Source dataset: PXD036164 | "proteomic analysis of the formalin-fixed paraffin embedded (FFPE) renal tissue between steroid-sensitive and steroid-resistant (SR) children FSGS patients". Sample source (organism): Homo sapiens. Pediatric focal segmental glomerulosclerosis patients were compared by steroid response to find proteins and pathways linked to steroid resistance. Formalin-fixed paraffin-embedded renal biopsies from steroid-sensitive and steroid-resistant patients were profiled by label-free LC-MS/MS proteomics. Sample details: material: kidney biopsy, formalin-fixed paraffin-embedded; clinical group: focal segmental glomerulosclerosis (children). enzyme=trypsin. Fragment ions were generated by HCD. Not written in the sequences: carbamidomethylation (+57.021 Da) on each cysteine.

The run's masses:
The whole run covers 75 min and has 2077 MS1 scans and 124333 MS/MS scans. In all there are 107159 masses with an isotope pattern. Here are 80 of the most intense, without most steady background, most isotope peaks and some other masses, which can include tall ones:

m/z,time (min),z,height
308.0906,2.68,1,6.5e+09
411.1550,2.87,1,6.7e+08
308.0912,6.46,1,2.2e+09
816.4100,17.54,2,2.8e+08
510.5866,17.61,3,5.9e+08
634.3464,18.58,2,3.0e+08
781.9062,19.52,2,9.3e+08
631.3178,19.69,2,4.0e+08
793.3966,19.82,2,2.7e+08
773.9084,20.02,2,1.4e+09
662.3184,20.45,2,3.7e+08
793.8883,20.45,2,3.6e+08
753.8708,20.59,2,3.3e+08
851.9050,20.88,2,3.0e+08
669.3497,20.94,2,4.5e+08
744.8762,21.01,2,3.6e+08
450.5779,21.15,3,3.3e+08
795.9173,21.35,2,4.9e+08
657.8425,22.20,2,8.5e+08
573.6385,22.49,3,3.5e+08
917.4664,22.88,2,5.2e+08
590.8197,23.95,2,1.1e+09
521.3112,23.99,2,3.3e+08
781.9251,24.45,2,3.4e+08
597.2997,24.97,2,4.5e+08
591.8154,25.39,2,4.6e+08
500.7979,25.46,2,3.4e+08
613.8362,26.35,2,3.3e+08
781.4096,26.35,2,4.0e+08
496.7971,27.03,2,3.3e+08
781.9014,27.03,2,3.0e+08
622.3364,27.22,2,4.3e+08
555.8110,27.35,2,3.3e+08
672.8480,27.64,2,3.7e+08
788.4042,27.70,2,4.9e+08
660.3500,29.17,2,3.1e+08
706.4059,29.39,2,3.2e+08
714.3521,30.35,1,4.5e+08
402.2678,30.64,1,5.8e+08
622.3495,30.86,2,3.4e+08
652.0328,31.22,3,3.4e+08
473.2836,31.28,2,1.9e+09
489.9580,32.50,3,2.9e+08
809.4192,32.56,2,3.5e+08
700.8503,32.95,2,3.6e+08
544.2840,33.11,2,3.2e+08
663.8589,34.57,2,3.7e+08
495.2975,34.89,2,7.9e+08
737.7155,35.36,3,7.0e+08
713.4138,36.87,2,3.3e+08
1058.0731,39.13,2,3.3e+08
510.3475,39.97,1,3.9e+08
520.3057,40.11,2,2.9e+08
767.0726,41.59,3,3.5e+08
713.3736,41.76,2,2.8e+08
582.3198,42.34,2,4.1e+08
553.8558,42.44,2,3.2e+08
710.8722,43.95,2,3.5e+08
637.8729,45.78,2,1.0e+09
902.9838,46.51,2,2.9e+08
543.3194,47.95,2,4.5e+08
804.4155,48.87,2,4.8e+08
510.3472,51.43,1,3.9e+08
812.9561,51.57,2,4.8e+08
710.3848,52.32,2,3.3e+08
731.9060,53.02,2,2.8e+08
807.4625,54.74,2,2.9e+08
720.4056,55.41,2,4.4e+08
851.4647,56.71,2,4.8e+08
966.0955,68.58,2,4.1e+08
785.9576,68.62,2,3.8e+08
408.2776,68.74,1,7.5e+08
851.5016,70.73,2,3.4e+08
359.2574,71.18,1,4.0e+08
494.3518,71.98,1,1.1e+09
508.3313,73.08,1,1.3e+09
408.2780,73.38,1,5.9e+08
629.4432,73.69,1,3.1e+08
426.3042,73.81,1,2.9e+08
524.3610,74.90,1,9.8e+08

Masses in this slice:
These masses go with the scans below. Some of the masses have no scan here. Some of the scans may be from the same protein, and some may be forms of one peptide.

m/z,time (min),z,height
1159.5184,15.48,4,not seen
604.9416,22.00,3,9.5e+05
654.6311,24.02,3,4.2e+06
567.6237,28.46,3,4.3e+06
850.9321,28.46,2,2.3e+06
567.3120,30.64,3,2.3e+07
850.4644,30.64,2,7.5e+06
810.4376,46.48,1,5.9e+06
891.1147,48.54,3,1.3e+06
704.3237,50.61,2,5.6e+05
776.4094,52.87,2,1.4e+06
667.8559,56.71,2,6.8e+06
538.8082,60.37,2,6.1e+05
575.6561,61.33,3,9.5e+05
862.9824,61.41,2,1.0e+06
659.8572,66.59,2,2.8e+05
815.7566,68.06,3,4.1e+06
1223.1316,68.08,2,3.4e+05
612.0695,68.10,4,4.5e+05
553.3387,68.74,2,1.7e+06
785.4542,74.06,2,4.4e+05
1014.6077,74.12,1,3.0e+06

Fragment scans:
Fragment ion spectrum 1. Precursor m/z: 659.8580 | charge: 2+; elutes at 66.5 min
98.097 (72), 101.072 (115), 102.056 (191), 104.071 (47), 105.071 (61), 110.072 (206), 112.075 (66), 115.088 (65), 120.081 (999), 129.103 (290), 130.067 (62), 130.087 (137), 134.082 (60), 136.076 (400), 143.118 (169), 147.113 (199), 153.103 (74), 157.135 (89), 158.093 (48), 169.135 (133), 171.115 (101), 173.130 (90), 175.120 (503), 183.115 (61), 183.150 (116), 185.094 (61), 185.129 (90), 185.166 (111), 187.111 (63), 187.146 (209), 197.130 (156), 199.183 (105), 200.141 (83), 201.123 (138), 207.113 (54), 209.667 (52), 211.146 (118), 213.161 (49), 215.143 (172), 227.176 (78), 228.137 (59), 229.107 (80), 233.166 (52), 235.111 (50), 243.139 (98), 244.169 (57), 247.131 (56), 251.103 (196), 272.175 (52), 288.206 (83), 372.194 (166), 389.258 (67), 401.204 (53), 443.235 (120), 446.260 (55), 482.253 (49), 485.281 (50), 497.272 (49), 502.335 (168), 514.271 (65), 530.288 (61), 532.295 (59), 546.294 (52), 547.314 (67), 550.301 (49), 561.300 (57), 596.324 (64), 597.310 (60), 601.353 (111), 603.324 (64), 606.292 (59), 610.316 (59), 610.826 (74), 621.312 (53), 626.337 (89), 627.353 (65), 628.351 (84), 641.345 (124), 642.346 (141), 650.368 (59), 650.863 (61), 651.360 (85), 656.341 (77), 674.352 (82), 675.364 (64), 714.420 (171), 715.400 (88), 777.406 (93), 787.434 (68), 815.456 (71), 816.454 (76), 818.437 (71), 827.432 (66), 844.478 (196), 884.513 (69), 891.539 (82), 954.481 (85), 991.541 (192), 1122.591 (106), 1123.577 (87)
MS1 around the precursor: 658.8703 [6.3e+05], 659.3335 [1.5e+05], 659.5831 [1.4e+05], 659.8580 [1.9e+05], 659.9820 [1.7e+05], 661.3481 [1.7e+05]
Ions assigned:
- 120.081: imm F
- 175.120: y1
- 844.478: y7
- 991.541: y8
- 102.056: imm E
- 197.130: b2
- 169.135: a2
- 1122.591: y9
- 651.360: p-H2O(2+) 13C
- 674.352: y5
- 656.341: y5-H2O
- 787.434: y6
- 827.432: y7-NH3
- 650.863: p-H2O(2+)
- 610.316: y10(2+)
- 158.093: y1-NH3
ID: VPMFGLEAIWR
Match probability: 99%
From: Sarcosine dehydrogenase, mitochondrial (SARDH, Q9UL12)

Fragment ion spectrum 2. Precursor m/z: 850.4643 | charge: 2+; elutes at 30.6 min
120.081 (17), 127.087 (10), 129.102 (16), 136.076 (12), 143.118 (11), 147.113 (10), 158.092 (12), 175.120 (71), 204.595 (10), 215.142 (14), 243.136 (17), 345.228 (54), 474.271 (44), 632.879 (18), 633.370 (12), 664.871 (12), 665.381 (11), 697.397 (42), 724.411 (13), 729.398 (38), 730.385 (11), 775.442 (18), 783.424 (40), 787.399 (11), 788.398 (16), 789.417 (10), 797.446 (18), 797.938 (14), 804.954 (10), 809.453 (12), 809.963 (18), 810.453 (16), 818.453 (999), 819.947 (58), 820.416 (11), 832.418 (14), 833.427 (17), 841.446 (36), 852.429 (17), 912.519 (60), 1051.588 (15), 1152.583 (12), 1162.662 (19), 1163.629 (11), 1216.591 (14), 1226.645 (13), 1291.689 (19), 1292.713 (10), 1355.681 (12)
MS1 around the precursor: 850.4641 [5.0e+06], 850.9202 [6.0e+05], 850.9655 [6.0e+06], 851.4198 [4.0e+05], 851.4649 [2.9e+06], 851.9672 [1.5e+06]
Ions assigned:
- 175.120: y1
- 912.519: y8
- 345.228: y3
- 474.271: y4
- 697.397: y12-CH4SO(2+)
- 729.398: y12(2+)
- 841.446: p-H2O(2+)
- 1291.689: b11-CH4SO
- 797.446: y7-H2O
- 632.879: y11-CH4SO(2+)
- 243.136: b2
- 788.398: b6
- 1051.588: y9-NH3
- 215.142: a2
- 1226.645: b10
- 1355.681: b11
- 664.871: y11(2+)
- 158.092: y1-NH3
ID: LEEM(ox)LRPLVEEGLR
Match probability: 90%
From: Delta-aminolevulinic acid dehydratase (ALAD, P13716)

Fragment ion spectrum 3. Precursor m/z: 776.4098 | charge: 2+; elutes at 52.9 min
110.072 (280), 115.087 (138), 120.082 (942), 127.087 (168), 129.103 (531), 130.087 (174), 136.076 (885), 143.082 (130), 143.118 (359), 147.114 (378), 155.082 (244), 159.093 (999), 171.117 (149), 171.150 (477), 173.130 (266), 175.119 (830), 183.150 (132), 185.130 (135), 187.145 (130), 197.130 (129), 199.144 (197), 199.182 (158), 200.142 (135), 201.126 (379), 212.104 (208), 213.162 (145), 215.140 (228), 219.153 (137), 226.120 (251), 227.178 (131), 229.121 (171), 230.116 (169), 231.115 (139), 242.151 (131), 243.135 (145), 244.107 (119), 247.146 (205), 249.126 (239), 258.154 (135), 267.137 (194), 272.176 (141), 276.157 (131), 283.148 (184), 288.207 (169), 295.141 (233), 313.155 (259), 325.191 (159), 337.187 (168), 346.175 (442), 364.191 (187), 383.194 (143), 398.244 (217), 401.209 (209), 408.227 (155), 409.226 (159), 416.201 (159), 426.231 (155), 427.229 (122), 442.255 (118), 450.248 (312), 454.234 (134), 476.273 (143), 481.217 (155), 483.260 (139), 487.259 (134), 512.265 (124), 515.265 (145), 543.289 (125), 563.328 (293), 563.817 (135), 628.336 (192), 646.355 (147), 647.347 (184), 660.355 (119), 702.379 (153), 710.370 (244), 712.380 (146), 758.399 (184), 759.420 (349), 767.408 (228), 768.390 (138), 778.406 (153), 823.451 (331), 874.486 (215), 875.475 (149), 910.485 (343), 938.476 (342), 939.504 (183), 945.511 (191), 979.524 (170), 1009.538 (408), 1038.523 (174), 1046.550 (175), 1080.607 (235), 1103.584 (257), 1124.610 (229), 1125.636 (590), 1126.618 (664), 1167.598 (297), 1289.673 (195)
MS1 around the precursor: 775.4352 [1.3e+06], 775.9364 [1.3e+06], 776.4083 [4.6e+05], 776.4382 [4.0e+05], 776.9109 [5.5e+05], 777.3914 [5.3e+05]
Ions assigned:
- 159.093: imm W
- 120.082: imm F
- 175.119: y1
- 171.150: a2
- 938.476: y8
- 823.451: y7
- 450.248: y4
- 1167.598: y11
- 563.328: y5
- 1103.584: y11-CH4SO
- 710.370: y6
- 767.408: p-H2O(2+)
- 874.486: y8-CH4SO
- 199.144: b2
- 1289.673: y12-CH4SO
- 945.511: y9-CH4SO
- 543.289: b5
ID: VVWGTADIM(ox)IGFAR
Match probability: 99%
From: Matrilysin (MMP7, P09237)

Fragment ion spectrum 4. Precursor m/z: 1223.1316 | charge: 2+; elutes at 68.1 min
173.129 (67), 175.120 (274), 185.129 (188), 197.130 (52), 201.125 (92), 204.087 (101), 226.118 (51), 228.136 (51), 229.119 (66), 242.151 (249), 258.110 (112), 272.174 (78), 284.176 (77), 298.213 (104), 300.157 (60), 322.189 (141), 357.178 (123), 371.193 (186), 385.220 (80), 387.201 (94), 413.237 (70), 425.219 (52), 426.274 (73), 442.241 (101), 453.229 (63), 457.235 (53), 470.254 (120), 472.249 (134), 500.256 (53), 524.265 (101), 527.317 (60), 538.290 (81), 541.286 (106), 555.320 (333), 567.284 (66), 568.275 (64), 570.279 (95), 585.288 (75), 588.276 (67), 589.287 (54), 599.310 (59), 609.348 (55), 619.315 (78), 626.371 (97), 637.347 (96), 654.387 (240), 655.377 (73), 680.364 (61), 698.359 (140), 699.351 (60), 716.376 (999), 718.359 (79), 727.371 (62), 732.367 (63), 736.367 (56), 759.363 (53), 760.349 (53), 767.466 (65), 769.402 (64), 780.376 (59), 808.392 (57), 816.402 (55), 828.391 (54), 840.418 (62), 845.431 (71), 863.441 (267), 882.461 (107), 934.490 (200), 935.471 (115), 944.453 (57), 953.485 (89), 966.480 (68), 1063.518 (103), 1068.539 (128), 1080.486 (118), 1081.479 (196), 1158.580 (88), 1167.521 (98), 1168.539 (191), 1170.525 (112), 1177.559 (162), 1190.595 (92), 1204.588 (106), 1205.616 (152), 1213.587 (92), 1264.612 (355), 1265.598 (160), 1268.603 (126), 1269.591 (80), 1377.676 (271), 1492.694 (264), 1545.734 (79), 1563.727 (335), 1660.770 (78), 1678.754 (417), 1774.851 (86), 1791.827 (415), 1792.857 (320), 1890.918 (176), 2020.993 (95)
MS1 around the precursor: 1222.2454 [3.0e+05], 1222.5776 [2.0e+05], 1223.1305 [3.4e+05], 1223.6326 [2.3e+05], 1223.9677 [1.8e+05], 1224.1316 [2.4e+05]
Ions assigned:
- 716.376: y6
- 1678.754: y15
- 1791.827: y16
- 1264.612: y11
- 1563.727: y14
- 555.320: b5
- 1377.676: y12
- 863.441: y7
- 1492.694: y13
- 242.151: LQ internal
- 654.387: b6
- 934.490: y8
- 185.129: b2
- 371.193: LQE internal
- 1890.918: y17
- 1177.559: y10
- 698.359: y6-H2O
- 472.249: y4
- 1068.539: b10
- 357.178: QEV internal
- 258.110: QE internal
- 298.213: b3
- 1063.518: y9
- 637.347: b6-NH3
- 201.125: LS internal
- 1774.851: y16-NH3
- 538.290: b5-NH3
- 385.220: y3
- 1545.734: y14-H2O
- 619.315: y5
- 1660.770: y15-H2O
- 284.176: y2
- 426.274: b4
- 845.431: y7-H2O
- 173.129: LS-CO internal
- 229.119: EV internal
- 767.466: b7
- 300.157: LDA internal
- 699.351: y6-NH3
- 527.317: a5
ID: AILQEVLDADLSNEAFPFSTHK
Match probability: 99%
From: Sarcosine dehydrogenase, mitochondrial (SARDH, Q9UL12)

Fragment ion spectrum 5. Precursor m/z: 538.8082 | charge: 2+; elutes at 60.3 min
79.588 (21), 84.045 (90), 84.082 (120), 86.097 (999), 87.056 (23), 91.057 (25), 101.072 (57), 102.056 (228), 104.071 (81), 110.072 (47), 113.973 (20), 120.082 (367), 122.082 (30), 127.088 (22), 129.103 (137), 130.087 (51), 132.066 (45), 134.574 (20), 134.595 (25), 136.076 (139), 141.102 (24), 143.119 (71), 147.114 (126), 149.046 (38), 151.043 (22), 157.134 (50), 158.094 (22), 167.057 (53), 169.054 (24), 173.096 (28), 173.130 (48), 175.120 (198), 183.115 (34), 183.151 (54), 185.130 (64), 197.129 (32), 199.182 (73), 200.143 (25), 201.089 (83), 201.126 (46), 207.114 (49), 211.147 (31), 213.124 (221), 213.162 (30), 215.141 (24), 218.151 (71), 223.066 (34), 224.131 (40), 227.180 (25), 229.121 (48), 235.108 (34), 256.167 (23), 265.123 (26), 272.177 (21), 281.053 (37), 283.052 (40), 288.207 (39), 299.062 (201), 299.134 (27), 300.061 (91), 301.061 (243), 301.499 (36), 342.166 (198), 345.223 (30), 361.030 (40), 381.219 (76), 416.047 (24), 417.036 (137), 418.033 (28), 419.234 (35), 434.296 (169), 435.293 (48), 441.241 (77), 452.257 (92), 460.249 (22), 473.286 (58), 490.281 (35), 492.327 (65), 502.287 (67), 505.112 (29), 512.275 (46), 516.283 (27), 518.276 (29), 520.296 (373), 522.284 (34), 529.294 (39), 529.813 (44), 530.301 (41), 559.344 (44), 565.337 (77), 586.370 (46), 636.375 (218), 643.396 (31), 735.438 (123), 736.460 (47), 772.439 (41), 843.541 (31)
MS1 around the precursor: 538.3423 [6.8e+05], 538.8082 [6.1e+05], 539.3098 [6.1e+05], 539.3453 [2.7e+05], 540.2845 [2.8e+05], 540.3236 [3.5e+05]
Ions assigned:
- 86.097: imm L/I
- 102.056: imm E
- 213.124: b2
- 636.375: y6
- 342.166: b3
- 136.076: imm Y
- 129.103: y1-H2O
- 147.114: y1
- 735.438: y7
- 84.082: imm K-NH3
- 452.257: y4
- 84.045: imm E-H2O
- 441.241: b4
- 565.337: y5
- 381.219: y3
- 218.151: y2
- 185.130: a2
- 130.087: y1-NH3
- 201.126: y2-NH3
- 512.275: b5
- 419.234: ALAY internal
- 256.167: ALA internal
ID: (fo)-LAEVALAYAK
Match probability: 90%
From: Delta-aminolevulinic acid dehydratase (ALAD, P13716)

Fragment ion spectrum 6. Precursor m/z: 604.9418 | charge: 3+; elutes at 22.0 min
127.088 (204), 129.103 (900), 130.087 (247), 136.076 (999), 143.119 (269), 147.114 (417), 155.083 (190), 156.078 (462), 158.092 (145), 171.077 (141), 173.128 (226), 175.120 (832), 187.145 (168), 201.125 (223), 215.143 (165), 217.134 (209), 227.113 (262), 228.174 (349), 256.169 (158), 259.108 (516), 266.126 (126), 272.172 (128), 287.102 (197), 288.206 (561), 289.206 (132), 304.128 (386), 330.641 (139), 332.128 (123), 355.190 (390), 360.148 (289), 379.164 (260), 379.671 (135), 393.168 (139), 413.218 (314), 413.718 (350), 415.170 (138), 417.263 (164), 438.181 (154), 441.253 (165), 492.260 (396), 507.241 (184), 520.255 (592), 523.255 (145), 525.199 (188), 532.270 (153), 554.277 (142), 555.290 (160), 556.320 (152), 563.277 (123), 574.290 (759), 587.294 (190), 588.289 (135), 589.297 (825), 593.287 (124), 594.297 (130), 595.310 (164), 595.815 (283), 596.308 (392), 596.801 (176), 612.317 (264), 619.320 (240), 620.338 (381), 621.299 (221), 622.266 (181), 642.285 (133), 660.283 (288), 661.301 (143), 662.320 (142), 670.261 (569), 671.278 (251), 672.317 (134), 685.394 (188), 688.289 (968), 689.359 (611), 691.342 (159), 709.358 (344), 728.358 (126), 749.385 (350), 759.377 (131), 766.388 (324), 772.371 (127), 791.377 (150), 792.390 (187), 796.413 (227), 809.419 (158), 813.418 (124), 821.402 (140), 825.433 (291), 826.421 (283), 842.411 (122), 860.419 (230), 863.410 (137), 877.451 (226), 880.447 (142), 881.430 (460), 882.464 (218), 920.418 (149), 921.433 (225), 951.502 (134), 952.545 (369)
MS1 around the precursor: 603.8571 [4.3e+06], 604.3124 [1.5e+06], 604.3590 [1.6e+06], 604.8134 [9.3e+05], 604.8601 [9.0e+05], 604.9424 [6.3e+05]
Ions assigned:
- 136.076: imm Y
- 670.261: b7-H2O
- 156.078: y1
- 881.430: y9
- 355.190: y7(2+)
- 709.358: y7
- 766.388: y8
- 612.317: y6
- 227.113: y2
- 525.199: b6
- 441.253: y4
- 555.290: y5
- 691.342: y7-H2O
- 438.181: b5
- 554.277: y11-H2O(2+)
- 393.168: b8(2+)
- 863.410: y9-H2O
- 594.297: y6-H2O
- 266.126: b3
- 563.277: y11(2+)
ID: GAHGDSYPFDGPGNTLAH
Match probability: 99%
From: Matrilysin (MMP7, P09237)

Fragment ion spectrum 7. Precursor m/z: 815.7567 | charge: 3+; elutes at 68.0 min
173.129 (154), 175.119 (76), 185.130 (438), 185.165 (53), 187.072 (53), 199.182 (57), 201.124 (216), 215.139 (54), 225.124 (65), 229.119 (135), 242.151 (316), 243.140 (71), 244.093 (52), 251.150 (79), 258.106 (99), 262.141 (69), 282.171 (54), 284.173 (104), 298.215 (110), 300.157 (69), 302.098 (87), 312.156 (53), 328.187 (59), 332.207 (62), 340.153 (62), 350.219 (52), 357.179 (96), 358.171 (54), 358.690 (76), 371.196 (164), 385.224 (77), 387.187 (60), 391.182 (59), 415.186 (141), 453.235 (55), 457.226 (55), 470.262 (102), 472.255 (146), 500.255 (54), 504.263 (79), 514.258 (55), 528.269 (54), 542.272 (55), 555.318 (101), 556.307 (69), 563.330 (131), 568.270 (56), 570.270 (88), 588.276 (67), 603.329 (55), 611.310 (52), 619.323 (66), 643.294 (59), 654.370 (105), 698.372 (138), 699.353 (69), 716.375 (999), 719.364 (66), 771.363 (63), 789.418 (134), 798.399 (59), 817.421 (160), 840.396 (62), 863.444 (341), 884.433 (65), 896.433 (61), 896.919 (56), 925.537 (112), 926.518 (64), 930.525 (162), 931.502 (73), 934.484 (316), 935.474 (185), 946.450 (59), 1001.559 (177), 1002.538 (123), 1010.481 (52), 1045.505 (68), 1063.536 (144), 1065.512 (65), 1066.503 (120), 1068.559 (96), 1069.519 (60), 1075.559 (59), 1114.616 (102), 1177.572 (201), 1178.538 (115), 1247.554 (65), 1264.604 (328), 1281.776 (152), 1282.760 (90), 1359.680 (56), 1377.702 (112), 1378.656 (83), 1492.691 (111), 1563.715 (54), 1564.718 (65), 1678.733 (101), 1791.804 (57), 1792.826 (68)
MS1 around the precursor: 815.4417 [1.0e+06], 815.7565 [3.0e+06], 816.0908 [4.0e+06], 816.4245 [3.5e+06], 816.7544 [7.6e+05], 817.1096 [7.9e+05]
The same neutral mass as scan 4, at another charge and at about the same time. Recurring here: that scan's y6, y7, y8, y9, y10, y11, y12 and y13.
Ions assigned:
- 716.375: y6
- 185.130: b2
- 863.444: y7
- 1264.604: y11
- 242.151: LQ internal
- 934.484: y8
- 201.124: LS internal
- 1177.572: y10
- 371.196: LQE internal
- 173.129: LS-CO internal
- 472.255: y4
- 1063.536: y9
- 415.186: LDAD internal
- 698.372: y6-H2O
- 229.119: EV internal
- 1377.702: y12
- 1492.691: y13
- 298.215: b3
- 284.173: y2
- 470.262: LQEV internal
- 555.318: b5
- 1068.559: b10
- 357.179: QEV internal
- 570.270: PFSTH internal
- 302.098: DAD internal
- 385.224: y3
- 358.690: y6(2+)
- 699.353: y6-NH3
- 300.157: LDA internal
- 1045.505: y9-H2O
- 619.323: y5
- 1065.512: y19-H2O(2+)
- 1247.554: y11-NH3
- 896.433: y16(2+)
- 387.187: ADLS internal
- 328.187: VLD internal
- 1359.680: y12-H2O
- 187.072: DA internal
- 244.093: NE internal
- 1010.481: y18(2+)
ID: AILQEVLDADLSNEAFPFSTHK
Match probability: 99%
From: Sarcosine dehydrogenase, mitochondrial (SARDH, Q9UL12)

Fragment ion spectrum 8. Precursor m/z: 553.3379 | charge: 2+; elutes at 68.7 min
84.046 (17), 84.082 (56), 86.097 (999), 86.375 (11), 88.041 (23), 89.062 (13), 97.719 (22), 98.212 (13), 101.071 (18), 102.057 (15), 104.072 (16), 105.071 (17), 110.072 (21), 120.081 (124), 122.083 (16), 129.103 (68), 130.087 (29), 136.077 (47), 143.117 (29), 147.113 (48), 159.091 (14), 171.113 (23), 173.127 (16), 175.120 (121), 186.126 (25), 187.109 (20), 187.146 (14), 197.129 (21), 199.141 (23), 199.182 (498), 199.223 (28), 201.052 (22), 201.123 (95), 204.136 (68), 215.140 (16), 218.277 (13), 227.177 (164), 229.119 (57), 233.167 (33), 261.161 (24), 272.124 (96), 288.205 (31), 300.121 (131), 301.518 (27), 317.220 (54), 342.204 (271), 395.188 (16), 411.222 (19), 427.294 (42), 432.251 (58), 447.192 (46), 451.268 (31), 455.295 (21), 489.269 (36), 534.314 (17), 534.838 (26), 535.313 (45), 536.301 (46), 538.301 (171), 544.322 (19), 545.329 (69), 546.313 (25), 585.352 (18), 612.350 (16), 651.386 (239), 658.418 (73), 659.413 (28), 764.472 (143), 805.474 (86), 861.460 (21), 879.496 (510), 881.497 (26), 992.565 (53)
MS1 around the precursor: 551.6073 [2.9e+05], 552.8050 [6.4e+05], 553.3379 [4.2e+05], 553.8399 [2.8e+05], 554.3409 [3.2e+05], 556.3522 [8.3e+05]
Ions assigned:
- 86.097: imm L/I
- 879.496: y7
- 199.182: a2
- 342.204: b3
- 651.386: y5
- 538.301: y4
- 227.177: b2
- 764.472: y6
- 175.120: y1
- 201.123: LS internal
- 229.119: LD internal
- 136.077: imm Y
- 288.205: y2
- 451.268: y3
- 88.041: imm D
ID: LLDILSYLR
Match probability: 99%
From: Mitochondrial ribonuclease P catalytic subunit (PRORP, O15091)

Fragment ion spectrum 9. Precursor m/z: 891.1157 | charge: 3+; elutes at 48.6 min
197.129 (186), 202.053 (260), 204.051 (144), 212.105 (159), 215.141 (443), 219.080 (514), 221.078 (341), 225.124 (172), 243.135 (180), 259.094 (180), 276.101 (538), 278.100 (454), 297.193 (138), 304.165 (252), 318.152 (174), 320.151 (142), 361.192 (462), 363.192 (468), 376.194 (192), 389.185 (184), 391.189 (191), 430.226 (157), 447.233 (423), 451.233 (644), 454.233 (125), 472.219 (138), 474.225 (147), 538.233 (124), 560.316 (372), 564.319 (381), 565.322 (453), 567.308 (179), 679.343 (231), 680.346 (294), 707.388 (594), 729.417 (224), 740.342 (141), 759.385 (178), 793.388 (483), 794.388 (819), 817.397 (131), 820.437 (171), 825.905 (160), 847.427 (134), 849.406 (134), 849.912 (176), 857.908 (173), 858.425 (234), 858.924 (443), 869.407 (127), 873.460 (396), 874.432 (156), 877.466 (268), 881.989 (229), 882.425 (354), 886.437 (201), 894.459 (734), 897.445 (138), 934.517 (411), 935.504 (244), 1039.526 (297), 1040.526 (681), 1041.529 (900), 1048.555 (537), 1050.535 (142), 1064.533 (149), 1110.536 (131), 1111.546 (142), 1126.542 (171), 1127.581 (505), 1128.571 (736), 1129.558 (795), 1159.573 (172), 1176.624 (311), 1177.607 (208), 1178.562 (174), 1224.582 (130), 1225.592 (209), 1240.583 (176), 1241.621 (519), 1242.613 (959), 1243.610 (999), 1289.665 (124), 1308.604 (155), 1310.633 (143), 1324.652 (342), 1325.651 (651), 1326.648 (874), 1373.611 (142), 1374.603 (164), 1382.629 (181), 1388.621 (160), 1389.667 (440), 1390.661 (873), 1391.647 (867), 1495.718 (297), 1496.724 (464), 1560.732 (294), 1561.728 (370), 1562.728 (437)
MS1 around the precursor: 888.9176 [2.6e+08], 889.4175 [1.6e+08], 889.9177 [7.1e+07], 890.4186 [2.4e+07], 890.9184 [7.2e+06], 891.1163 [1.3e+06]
Ions assigned:
- 707.388: y6
- 1048.555: y10
- 1496.724: b13 13C
- 215.141: a2
- 447.233: y4
- 934.517: y9
- 560.316: y5
- 1176.624: y11
- 1495.718: b13
- 376.194: y3
- 1382.629: b12
- 243.135: b2
- 1240.583: b23-NH3(2+)
- 225.124: b2-H2O
- 1159.573: y11-NH3
- 869.407: b15(2+)
ID: ELEEETGLHTGWIQNGGLFIASNR
Match probability: 90%
From: Sarcosine dehydrogenase, mitochondrial (SARDH, Q9UL12)

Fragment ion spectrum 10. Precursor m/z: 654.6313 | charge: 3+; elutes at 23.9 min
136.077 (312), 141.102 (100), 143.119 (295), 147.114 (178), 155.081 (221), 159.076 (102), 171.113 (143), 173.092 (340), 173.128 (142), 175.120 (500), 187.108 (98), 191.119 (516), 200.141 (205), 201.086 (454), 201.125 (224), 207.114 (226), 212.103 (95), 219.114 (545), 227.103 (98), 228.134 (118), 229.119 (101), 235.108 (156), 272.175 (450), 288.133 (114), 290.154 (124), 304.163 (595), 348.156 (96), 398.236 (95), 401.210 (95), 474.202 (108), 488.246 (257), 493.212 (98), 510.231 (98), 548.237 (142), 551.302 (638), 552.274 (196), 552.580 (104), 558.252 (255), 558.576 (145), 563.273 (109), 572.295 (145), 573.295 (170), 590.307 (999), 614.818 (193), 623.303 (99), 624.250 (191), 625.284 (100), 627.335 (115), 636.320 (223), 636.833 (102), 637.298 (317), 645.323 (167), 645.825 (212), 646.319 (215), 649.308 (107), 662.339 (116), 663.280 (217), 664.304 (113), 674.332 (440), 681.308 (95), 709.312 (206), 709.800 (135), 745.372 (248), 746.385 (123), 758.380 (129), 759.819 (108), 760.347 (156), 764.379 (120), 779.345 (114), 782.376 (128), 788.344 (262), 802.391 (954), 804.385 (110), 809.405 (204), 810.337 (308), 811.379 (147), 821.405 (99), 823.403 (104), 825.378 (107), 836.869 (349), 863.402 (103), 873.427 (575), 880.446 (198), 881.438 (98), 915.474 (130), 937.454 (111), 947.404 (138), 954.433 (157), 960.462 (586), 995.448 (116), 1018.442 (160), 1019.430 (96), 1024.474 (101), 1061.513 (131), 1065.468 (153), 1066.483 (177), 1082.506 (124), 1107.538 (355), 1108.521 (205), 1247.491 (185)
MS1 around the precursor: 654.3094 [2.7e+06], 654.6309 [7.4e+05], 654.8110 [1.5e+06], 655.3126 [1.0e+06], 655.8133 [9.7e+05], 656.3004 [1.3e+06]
Ions assigned:
- 304.163: y2
- 219.114: b2
- 191.119: a2
- 175.120: y1
- 836.869: y16(2+)
- 810.337: y6
- 788.344: y15(2+)
- 558.252: y16(3+)
- 709.312: y13(2+)
- 624.250: y11(2+)
- 1247.491: y11
- 1018.442: y8
- 548.237: y4
- 947.404: y7
- 290.154: b3
- 228.134: GLG internal
- 779.345: y15-H2O(2+)
- 759.819: y14(2+)
- 474.202: y7(2+)
ID: AFAPGTGLGGDAHFDEDER
Match probability: 99%
From: Matrilysin (MMP7, P09237)

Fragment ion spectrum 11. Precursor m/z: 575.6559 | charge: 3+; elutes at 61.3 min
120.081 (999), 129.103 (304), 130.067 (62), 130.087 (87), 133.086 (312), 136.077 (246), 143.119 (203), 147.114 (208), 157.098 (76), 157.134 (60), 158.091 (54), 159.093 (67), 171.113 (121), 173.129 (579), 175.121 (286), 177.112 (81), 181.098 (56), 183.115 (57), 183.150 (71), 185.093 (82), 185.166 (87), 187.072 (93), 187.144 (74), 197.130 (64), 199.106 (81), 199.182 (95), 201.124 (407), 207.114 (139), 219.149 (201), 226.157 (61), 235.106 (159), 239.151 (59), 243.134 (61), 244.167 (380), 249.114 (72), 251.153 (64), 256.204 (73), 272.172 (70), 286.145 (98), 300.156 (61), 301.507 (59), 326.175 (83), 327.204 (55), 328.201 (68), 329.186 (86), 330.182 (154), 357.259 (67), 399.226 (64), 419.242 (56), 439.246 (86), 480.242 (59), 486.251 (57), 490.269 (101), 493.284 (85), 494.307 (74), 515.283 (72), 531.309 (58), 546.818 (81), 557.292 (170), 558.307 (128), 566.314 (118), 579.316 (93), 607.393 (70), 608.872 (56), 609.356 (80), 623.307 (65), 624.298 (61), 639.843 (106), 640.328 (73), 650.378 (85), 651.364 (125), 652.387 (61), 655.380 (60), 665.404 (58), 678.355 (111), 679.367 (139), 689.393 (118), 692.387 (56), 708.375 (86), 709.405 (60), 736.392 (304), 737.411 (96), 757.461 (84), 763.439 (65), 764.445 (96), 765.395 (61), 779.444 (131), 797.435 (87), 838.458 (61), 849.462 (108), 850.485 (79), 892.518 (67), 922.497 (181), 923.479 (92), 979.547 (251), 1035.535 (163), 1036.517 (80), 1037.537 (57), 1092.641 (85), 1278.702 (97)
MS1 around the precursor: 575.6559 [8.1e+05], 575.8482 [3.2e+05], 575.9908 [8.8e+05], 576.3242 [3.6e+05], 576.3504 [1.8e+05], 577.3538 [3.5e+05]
Ions assigned:
- 120.081: imm F
- 173.129: a2
- 201.124: b2
- 244.167: y2
- 129.103: y1-H2O
- 979.547: y8
- 147.114: y1
- 922.497: y7
- 330.182: b3-H2O
- 689.393: y12(2+)
- 639.843: y11(2+)
- 490.269: y8(2+)
- 1278.702: y11
- 797.435: y14-H2O(2+)
- 130.087: y1-NH3
- 1092.641: y9
- 493.284: ELHI internal
- 546.818: y9(2+)
- 494.307: y4
- 607.393: y5
- 159.093: imm W
- 357.259: y3
- 399.226: VGEL internal
- 300.156: GEL internal
- 226.157: y2-H2O
- 183.115: b2-H2O
ID: LSFVGELGWELHIPK
Match probability: 99%
From: Sarcosine dehydrogenase, mitochondrial (SARDH, Q9UL12)

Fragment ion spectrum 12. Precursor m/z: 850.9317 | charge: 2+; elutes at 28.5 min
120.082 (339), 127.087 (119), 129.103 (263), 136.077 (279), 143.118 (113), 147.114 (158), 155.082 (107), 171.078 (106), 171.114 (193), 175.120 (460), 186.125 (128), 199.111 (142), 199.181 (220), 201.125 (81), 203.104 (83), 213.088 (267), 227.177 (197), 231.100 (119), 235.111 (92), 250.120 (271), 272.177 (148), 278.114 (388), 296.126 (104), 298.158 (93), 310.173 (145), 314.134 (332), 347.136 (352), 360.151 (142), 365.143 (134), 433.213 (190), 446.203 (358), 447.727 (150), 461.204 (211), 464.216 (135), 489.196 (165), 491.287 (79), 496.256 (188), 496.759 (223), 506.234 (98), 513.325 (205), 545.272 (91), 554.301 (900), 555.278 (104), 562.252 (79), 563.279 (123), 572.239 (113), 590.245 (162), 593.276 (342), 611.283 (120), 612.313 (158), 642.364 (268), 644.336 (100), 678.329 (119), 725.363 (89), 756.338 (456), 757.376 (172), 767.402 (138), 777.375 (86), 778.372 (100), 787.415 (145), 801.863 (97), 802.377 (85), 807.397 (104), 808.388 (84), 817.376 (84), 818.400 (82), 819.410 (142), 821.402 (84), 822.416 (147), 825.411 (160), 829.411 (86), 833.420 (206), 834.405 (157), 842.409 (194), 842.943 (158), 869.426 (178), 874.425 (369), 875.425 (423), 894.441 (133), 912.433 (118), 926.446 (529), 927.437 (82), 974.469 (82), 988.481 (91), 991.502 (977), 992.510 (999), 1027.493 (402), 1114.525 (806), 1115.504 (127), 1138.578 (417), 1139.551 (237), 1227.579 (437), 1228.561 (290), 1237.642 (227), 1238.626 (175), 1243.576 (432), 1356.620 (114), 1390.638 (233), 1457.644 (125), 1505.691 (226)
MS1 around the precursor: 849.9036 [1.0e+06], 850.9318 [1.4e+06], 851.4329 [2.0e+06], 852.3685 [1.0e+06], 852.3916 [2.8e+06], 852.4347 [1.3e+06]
Ions assigned:
- 992.510: y9 13C
- 991.502: y9
- 926.446: b8-H2O
- 175.120: y1
- 1138.578: y10
- 278.114: b2
- 446.203: b4-H2O
- 347.136: b3-H2O
- 120.082: imm F
- 136.077: imm Y
- 250.120: a2
- 642.364: y6
- 1237.642: y11
- 496.759: y9(2+) 13C
- 842.409: p-NH3(2+)
- 496.256: y9(2+)
- 757.376: y7
- 447.727: y8(2+)
- 464.216: b4
- 365.143: b3
- 894.441: y8
- 563.279: b5
- 807.397: b7
- 545.272: b5-H2O
- 974.469: y9-NH3
- 927.437: b8-NH3
ID: NYSVVFPHDEPLAGR
Match probability: 99%
From: Sarcosine dehydrogenase, mitochondrial (SARDH, Q9UL12)

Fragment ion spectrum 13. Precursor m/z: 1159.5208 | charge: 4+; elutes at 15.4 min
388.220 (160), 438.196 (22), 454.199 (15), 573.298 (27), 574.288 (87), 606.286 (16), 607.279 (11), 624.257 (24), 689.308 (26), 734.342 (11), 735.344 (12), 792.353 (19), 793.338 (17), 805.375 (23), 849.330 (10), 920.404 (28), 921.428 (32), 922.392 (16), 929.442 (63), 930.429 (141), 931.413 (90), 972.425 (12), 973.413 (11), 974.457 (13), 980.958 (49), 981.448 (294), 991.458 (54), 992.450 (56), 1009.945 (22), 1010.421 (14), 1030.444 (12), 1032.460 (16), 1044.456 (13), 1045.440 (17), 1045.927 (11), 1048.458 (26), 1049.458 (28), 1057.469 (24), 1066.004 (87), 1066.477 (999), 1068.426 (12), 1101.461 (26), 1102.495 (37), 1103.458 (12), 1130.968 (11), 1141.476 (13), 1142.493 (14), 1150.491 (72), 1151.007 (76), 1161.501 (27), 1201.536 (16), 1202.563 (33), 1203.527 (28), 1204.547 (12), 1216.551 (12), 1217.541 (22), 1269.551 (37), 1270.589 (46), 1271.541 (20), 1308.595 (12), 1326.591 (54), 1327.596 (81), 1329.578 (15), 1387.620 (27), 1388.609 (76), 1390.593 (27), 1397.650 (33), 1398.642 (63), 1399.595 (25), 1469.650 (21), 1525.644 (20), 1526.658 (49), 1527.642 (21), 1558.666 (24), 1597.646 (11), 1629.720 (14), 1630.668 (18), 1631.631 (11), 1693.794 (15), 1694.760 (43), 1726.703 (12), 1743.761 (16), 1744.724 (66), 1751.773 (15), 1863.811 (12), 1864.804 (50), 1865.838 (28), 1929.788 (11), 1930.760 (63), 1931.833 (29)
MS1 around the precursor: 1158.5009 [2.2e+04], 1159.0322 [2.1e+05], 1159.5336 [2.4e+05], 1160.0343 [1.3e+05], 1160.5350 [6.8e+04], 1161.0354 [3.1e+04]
Ions assigned: none
ID: unassigned

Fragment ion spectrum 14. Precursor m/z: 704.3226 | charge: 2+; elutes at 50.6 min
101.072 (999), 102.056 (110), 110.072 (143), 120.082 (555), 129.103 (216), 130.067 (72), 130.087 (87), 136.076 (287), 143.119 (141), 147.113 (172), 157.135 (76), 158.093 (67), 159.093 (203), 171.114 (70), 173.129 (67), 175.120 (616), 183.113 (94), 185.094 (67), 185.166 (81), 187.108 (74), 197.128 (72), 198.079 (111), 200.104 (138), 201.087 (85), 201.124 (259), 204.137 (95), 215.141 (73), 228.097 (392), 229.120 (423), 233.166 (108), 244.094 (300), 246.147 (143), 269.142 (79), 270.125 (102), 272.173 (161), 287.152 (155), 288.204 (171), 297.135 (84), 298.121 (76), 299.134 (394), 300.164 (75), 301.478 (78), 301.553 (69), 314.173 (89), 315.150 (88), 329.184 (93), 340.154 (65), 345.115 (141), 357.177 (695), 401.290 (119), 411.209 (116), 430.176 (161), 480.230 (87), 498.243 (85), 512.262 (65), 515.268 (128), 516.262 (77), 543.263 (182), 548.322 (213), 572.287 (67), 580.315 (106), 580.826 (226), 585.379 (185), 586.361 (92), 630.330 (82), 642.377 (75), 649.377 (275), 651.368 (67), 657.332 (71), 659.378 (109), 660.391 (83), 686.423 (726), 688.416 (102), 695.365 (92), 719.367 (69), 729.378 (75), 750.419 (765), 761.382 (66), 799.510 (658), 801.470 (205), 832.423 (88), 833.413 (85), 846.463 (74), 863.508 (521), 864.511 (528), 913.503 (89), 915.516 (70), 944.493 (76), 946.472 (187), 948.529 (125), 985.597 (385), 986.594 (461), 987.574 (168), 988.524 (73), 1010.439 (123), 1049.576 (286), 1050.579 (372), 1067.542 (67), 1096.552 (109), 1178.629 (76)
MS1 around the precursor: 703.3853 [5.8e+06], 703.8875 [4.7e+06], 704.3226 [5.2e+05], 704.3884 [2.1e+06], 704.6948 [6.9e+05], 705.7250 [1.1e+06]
Ions assigned:
- 120.082: imm F
- 299.134: b4
- 228.097: b3
- 136.076: imm Y
- 129.103: y1-H2O
- 147.113: y1
- 200.104: a3
- 1010.439: y8
- 204.137: y2
- 130.087: y1-NH3
- 187.108: y2-NH3
ID: (fo)-GAAAVFDM(ox)SYFGK
Match probability: 35%
From: Sarcosine dehydrogenase, mitochondrial (SARDH, Q9UL12), if the peptide is right

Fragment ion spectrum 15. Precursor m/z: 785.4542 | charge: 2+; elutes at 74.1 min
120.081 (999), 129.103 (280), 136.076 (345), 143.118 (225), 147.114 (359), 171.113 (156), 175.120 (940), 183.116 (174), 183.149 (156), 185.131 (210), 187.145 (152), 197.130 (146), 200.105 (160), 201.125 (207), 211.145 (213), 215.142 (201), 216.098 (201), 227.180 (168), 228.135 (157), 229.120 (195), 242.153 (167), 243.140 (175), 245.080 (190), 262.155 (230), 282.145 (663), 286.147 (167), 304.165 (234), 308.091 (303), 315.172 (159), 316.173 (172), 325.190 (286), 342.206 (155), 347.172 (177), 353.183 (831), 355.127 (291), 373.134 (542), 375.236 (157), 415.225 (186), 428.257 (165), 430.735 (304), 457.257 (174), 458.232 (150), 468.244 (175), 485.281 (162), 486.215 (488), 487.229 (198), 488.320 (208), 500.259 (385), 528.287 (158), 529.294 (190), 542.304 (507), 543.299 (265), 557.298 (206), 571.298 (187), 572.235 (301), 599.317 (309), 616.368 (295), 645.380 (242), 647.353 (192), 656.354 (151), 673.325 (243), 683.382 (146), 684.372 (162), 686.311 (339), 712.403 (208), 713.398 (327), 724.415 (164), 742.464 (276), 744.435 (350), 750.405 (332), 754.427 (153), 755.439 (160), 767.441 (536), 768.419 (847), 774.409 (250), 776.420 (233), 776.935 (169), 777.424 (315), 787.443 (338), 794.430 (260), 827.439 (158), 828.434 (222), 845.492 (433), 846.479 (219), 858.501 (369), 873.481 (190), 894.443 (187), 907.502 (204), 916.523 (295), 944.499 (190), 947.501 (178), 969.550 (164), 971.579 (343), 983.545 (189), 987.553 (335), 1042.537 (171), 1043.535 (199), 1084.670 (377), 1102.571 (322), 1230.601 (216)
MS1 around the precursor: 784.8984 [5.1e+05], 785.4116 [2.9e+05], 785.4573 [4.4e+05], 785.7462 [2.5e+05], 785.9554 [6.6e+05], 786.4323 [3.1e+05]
Ions assigned:
- 373.134: b3
- 486.215: b4
- 1084.670: y10
- 858.501: y8
- 147.114: y1
- 971.579: y9
- 355.127: b3-H2O
- 129.103: y1-H2O
- 201.125: y2-NH3
- 907.502: b8-H2O
- 529.294: y5-NH3
- 245.080: b2
- 776.935: p-NH3(2+)
ID: (fo)-ESQLLLNVVSQLAK
Match probability: 40%
From: Mitochondrial ribonuclease P catalytic subunit (PRORP, O15091), if the peptide is right

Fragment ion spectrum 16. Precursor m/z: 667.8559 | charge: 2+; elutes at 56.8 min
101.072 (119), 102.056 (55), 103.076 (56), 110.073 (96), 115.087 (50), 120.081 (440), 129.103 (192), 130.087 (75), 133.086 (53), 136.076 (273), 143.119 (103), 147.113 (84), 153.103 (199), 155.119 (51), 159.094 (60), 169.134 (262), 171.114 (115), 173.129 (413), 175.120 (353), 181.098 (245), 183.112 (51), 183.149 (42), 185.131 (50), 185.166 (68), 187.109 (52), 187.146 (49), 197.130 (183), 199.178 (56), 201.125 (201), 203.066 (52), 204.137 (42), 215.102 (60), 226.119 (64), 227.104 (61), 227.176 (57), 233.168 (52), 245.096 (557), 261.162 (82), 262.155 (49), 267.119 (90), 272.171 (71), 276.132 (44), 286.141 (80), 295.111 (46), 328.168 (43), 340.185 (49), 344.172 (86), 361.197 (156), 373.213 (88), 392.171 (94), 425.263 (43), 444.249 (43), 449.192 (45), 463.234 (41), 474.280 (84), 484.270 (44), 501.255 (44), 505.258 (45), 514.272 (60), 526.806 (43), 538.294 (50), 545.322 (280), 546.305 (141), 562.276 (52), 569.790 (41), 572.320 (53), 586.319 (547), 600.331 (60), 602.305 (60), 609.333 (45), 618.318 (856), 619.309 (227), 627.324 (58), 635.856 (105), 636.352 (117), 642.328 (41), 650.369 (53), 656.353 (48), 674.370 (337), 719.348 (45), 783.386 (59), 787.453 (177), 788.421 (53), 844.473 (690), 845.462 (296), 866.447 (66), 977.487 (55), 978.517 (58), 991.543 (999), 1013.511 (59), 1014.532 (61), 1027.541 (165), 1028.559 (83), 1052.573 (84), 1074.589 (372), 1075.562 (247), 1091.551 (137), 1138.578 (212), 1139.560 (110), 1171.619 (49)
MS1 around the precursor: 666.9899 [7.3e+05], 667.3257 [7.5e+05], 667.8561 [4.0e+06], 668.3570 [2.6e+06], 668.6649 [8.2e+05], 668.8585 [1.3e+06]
Against scan 1, the neutral mass is about 16.00 Da heavier. Recurring here: scan 1's b2, y1, y6, y7 and y8. Moved by the same mass, divided by the ion's charge: that scan's y9 to 1138.578, y10(2+) to 618.318.
Ions assigned:
- 991.543: y8
- 618.318: y10(2+)
- 844.473: y7
- 586.319: y10-CH4SO(2+)
- 120.081: imm F
- 175.120: y1
- 674.370: y5
- 545.322: y4
- 169.134: a2
- 1138.578: y9
- 197.130: b2
- 787.453: y6
- 361.197: y2
- 636.352: p-CH4SO(2+) 13C
- 635.856: p-CH4SO(2+)
- 344.172: y2-NH3
- 474.280: y3
- 159.094: imm W
- 102.056: imm E
- 562.276: PM(ox)FGL internal
- 656.353: y5-H2O
- 569.790: y9(2+)
ID: VPM(ox)FGLEAIWR
Match probability: 99%
From: Sarcosine dehydrogenase, mitochondrial (SARDH, Q9UL12)

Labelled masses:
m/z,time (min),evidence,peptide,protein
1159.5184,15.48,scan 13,not assigned,-
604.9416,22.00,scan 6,GAHGDSYPFDGPGNTLAH,MMP7
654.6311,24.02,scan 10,AFAPGTGLGGDAHFDEDER,MMP7
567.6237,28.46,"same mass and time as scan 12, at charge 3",NYSVVFPHDEPLAGR,SARDH
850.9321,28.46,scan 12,NYSVVFPHDEPLAGR,SARDH
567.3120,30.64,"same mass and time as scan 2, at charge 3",LEEM(ox)LRPLVEEGLR,ALAD
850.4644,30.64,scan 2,LEEM(ox)LRPLVEEGLR,ALAD
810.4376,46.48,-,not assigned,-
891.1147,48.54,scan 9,ELEEETGLHTGWIQNGGLFIASNR,SARDH
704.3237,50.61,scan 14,(fo)-GAAAVFDM(ox)SYFGK (only a guess),"SARDH, if the peptide is right"
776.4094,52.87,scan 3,VVWGTADIM(ox)IGFAR,MMP7
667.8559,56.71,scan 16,VPM(ox)FGLEAIWR,SARDH
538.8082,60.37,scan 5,(fo)-LAEVALAYAK,ALAD
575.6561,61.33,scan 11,LSFVGELGWELHIPK,SARDH
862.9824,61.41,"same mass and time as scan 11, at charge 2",LSFVGELGWELHIPK,SARDH
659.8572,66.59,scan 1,VPMFGLEAIWR,SARDH
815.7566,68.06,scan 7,AILQEVLDADLSNEAFPFSTHK,SARDH
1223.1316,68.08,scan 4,AILQEVLDADLSNEAFPFSTHK,SARDH
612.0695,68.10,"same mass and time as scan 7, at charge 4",AILQEVLDADLSNEAFPFSTHK,SARDH
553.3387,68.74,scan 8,LLDILSYLR,PRORP
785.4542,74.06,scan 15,(fo)-ESQLLLNVVSQLAK (only a guess),"PRORP, if the peptide is right"
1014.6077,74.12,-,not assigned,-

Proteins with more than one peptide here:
- Scans 1, 4, 7, 9, 11, 12 and 16: 5 peptides of Sarcosine dehydrogenase, mitochondrial (SARDH, Q9UL12). These scans cover residues 136-159, 467-481, 692-713, 727-741 and 834-844 of its 918 residues. Scan 14 may belong here too.
- Scans 2 and 5: 2 peptides of Delta-aminolevulinic acid dehydratase (ALAD, P13716). These scans cover residues 61-74 and 150-159 of its 330 residues.
- Scans 3, 6 and 10: 3 peptides of Matrilysin (MMP7, P09237). These scans cover residues 147-197 of its 267 residues.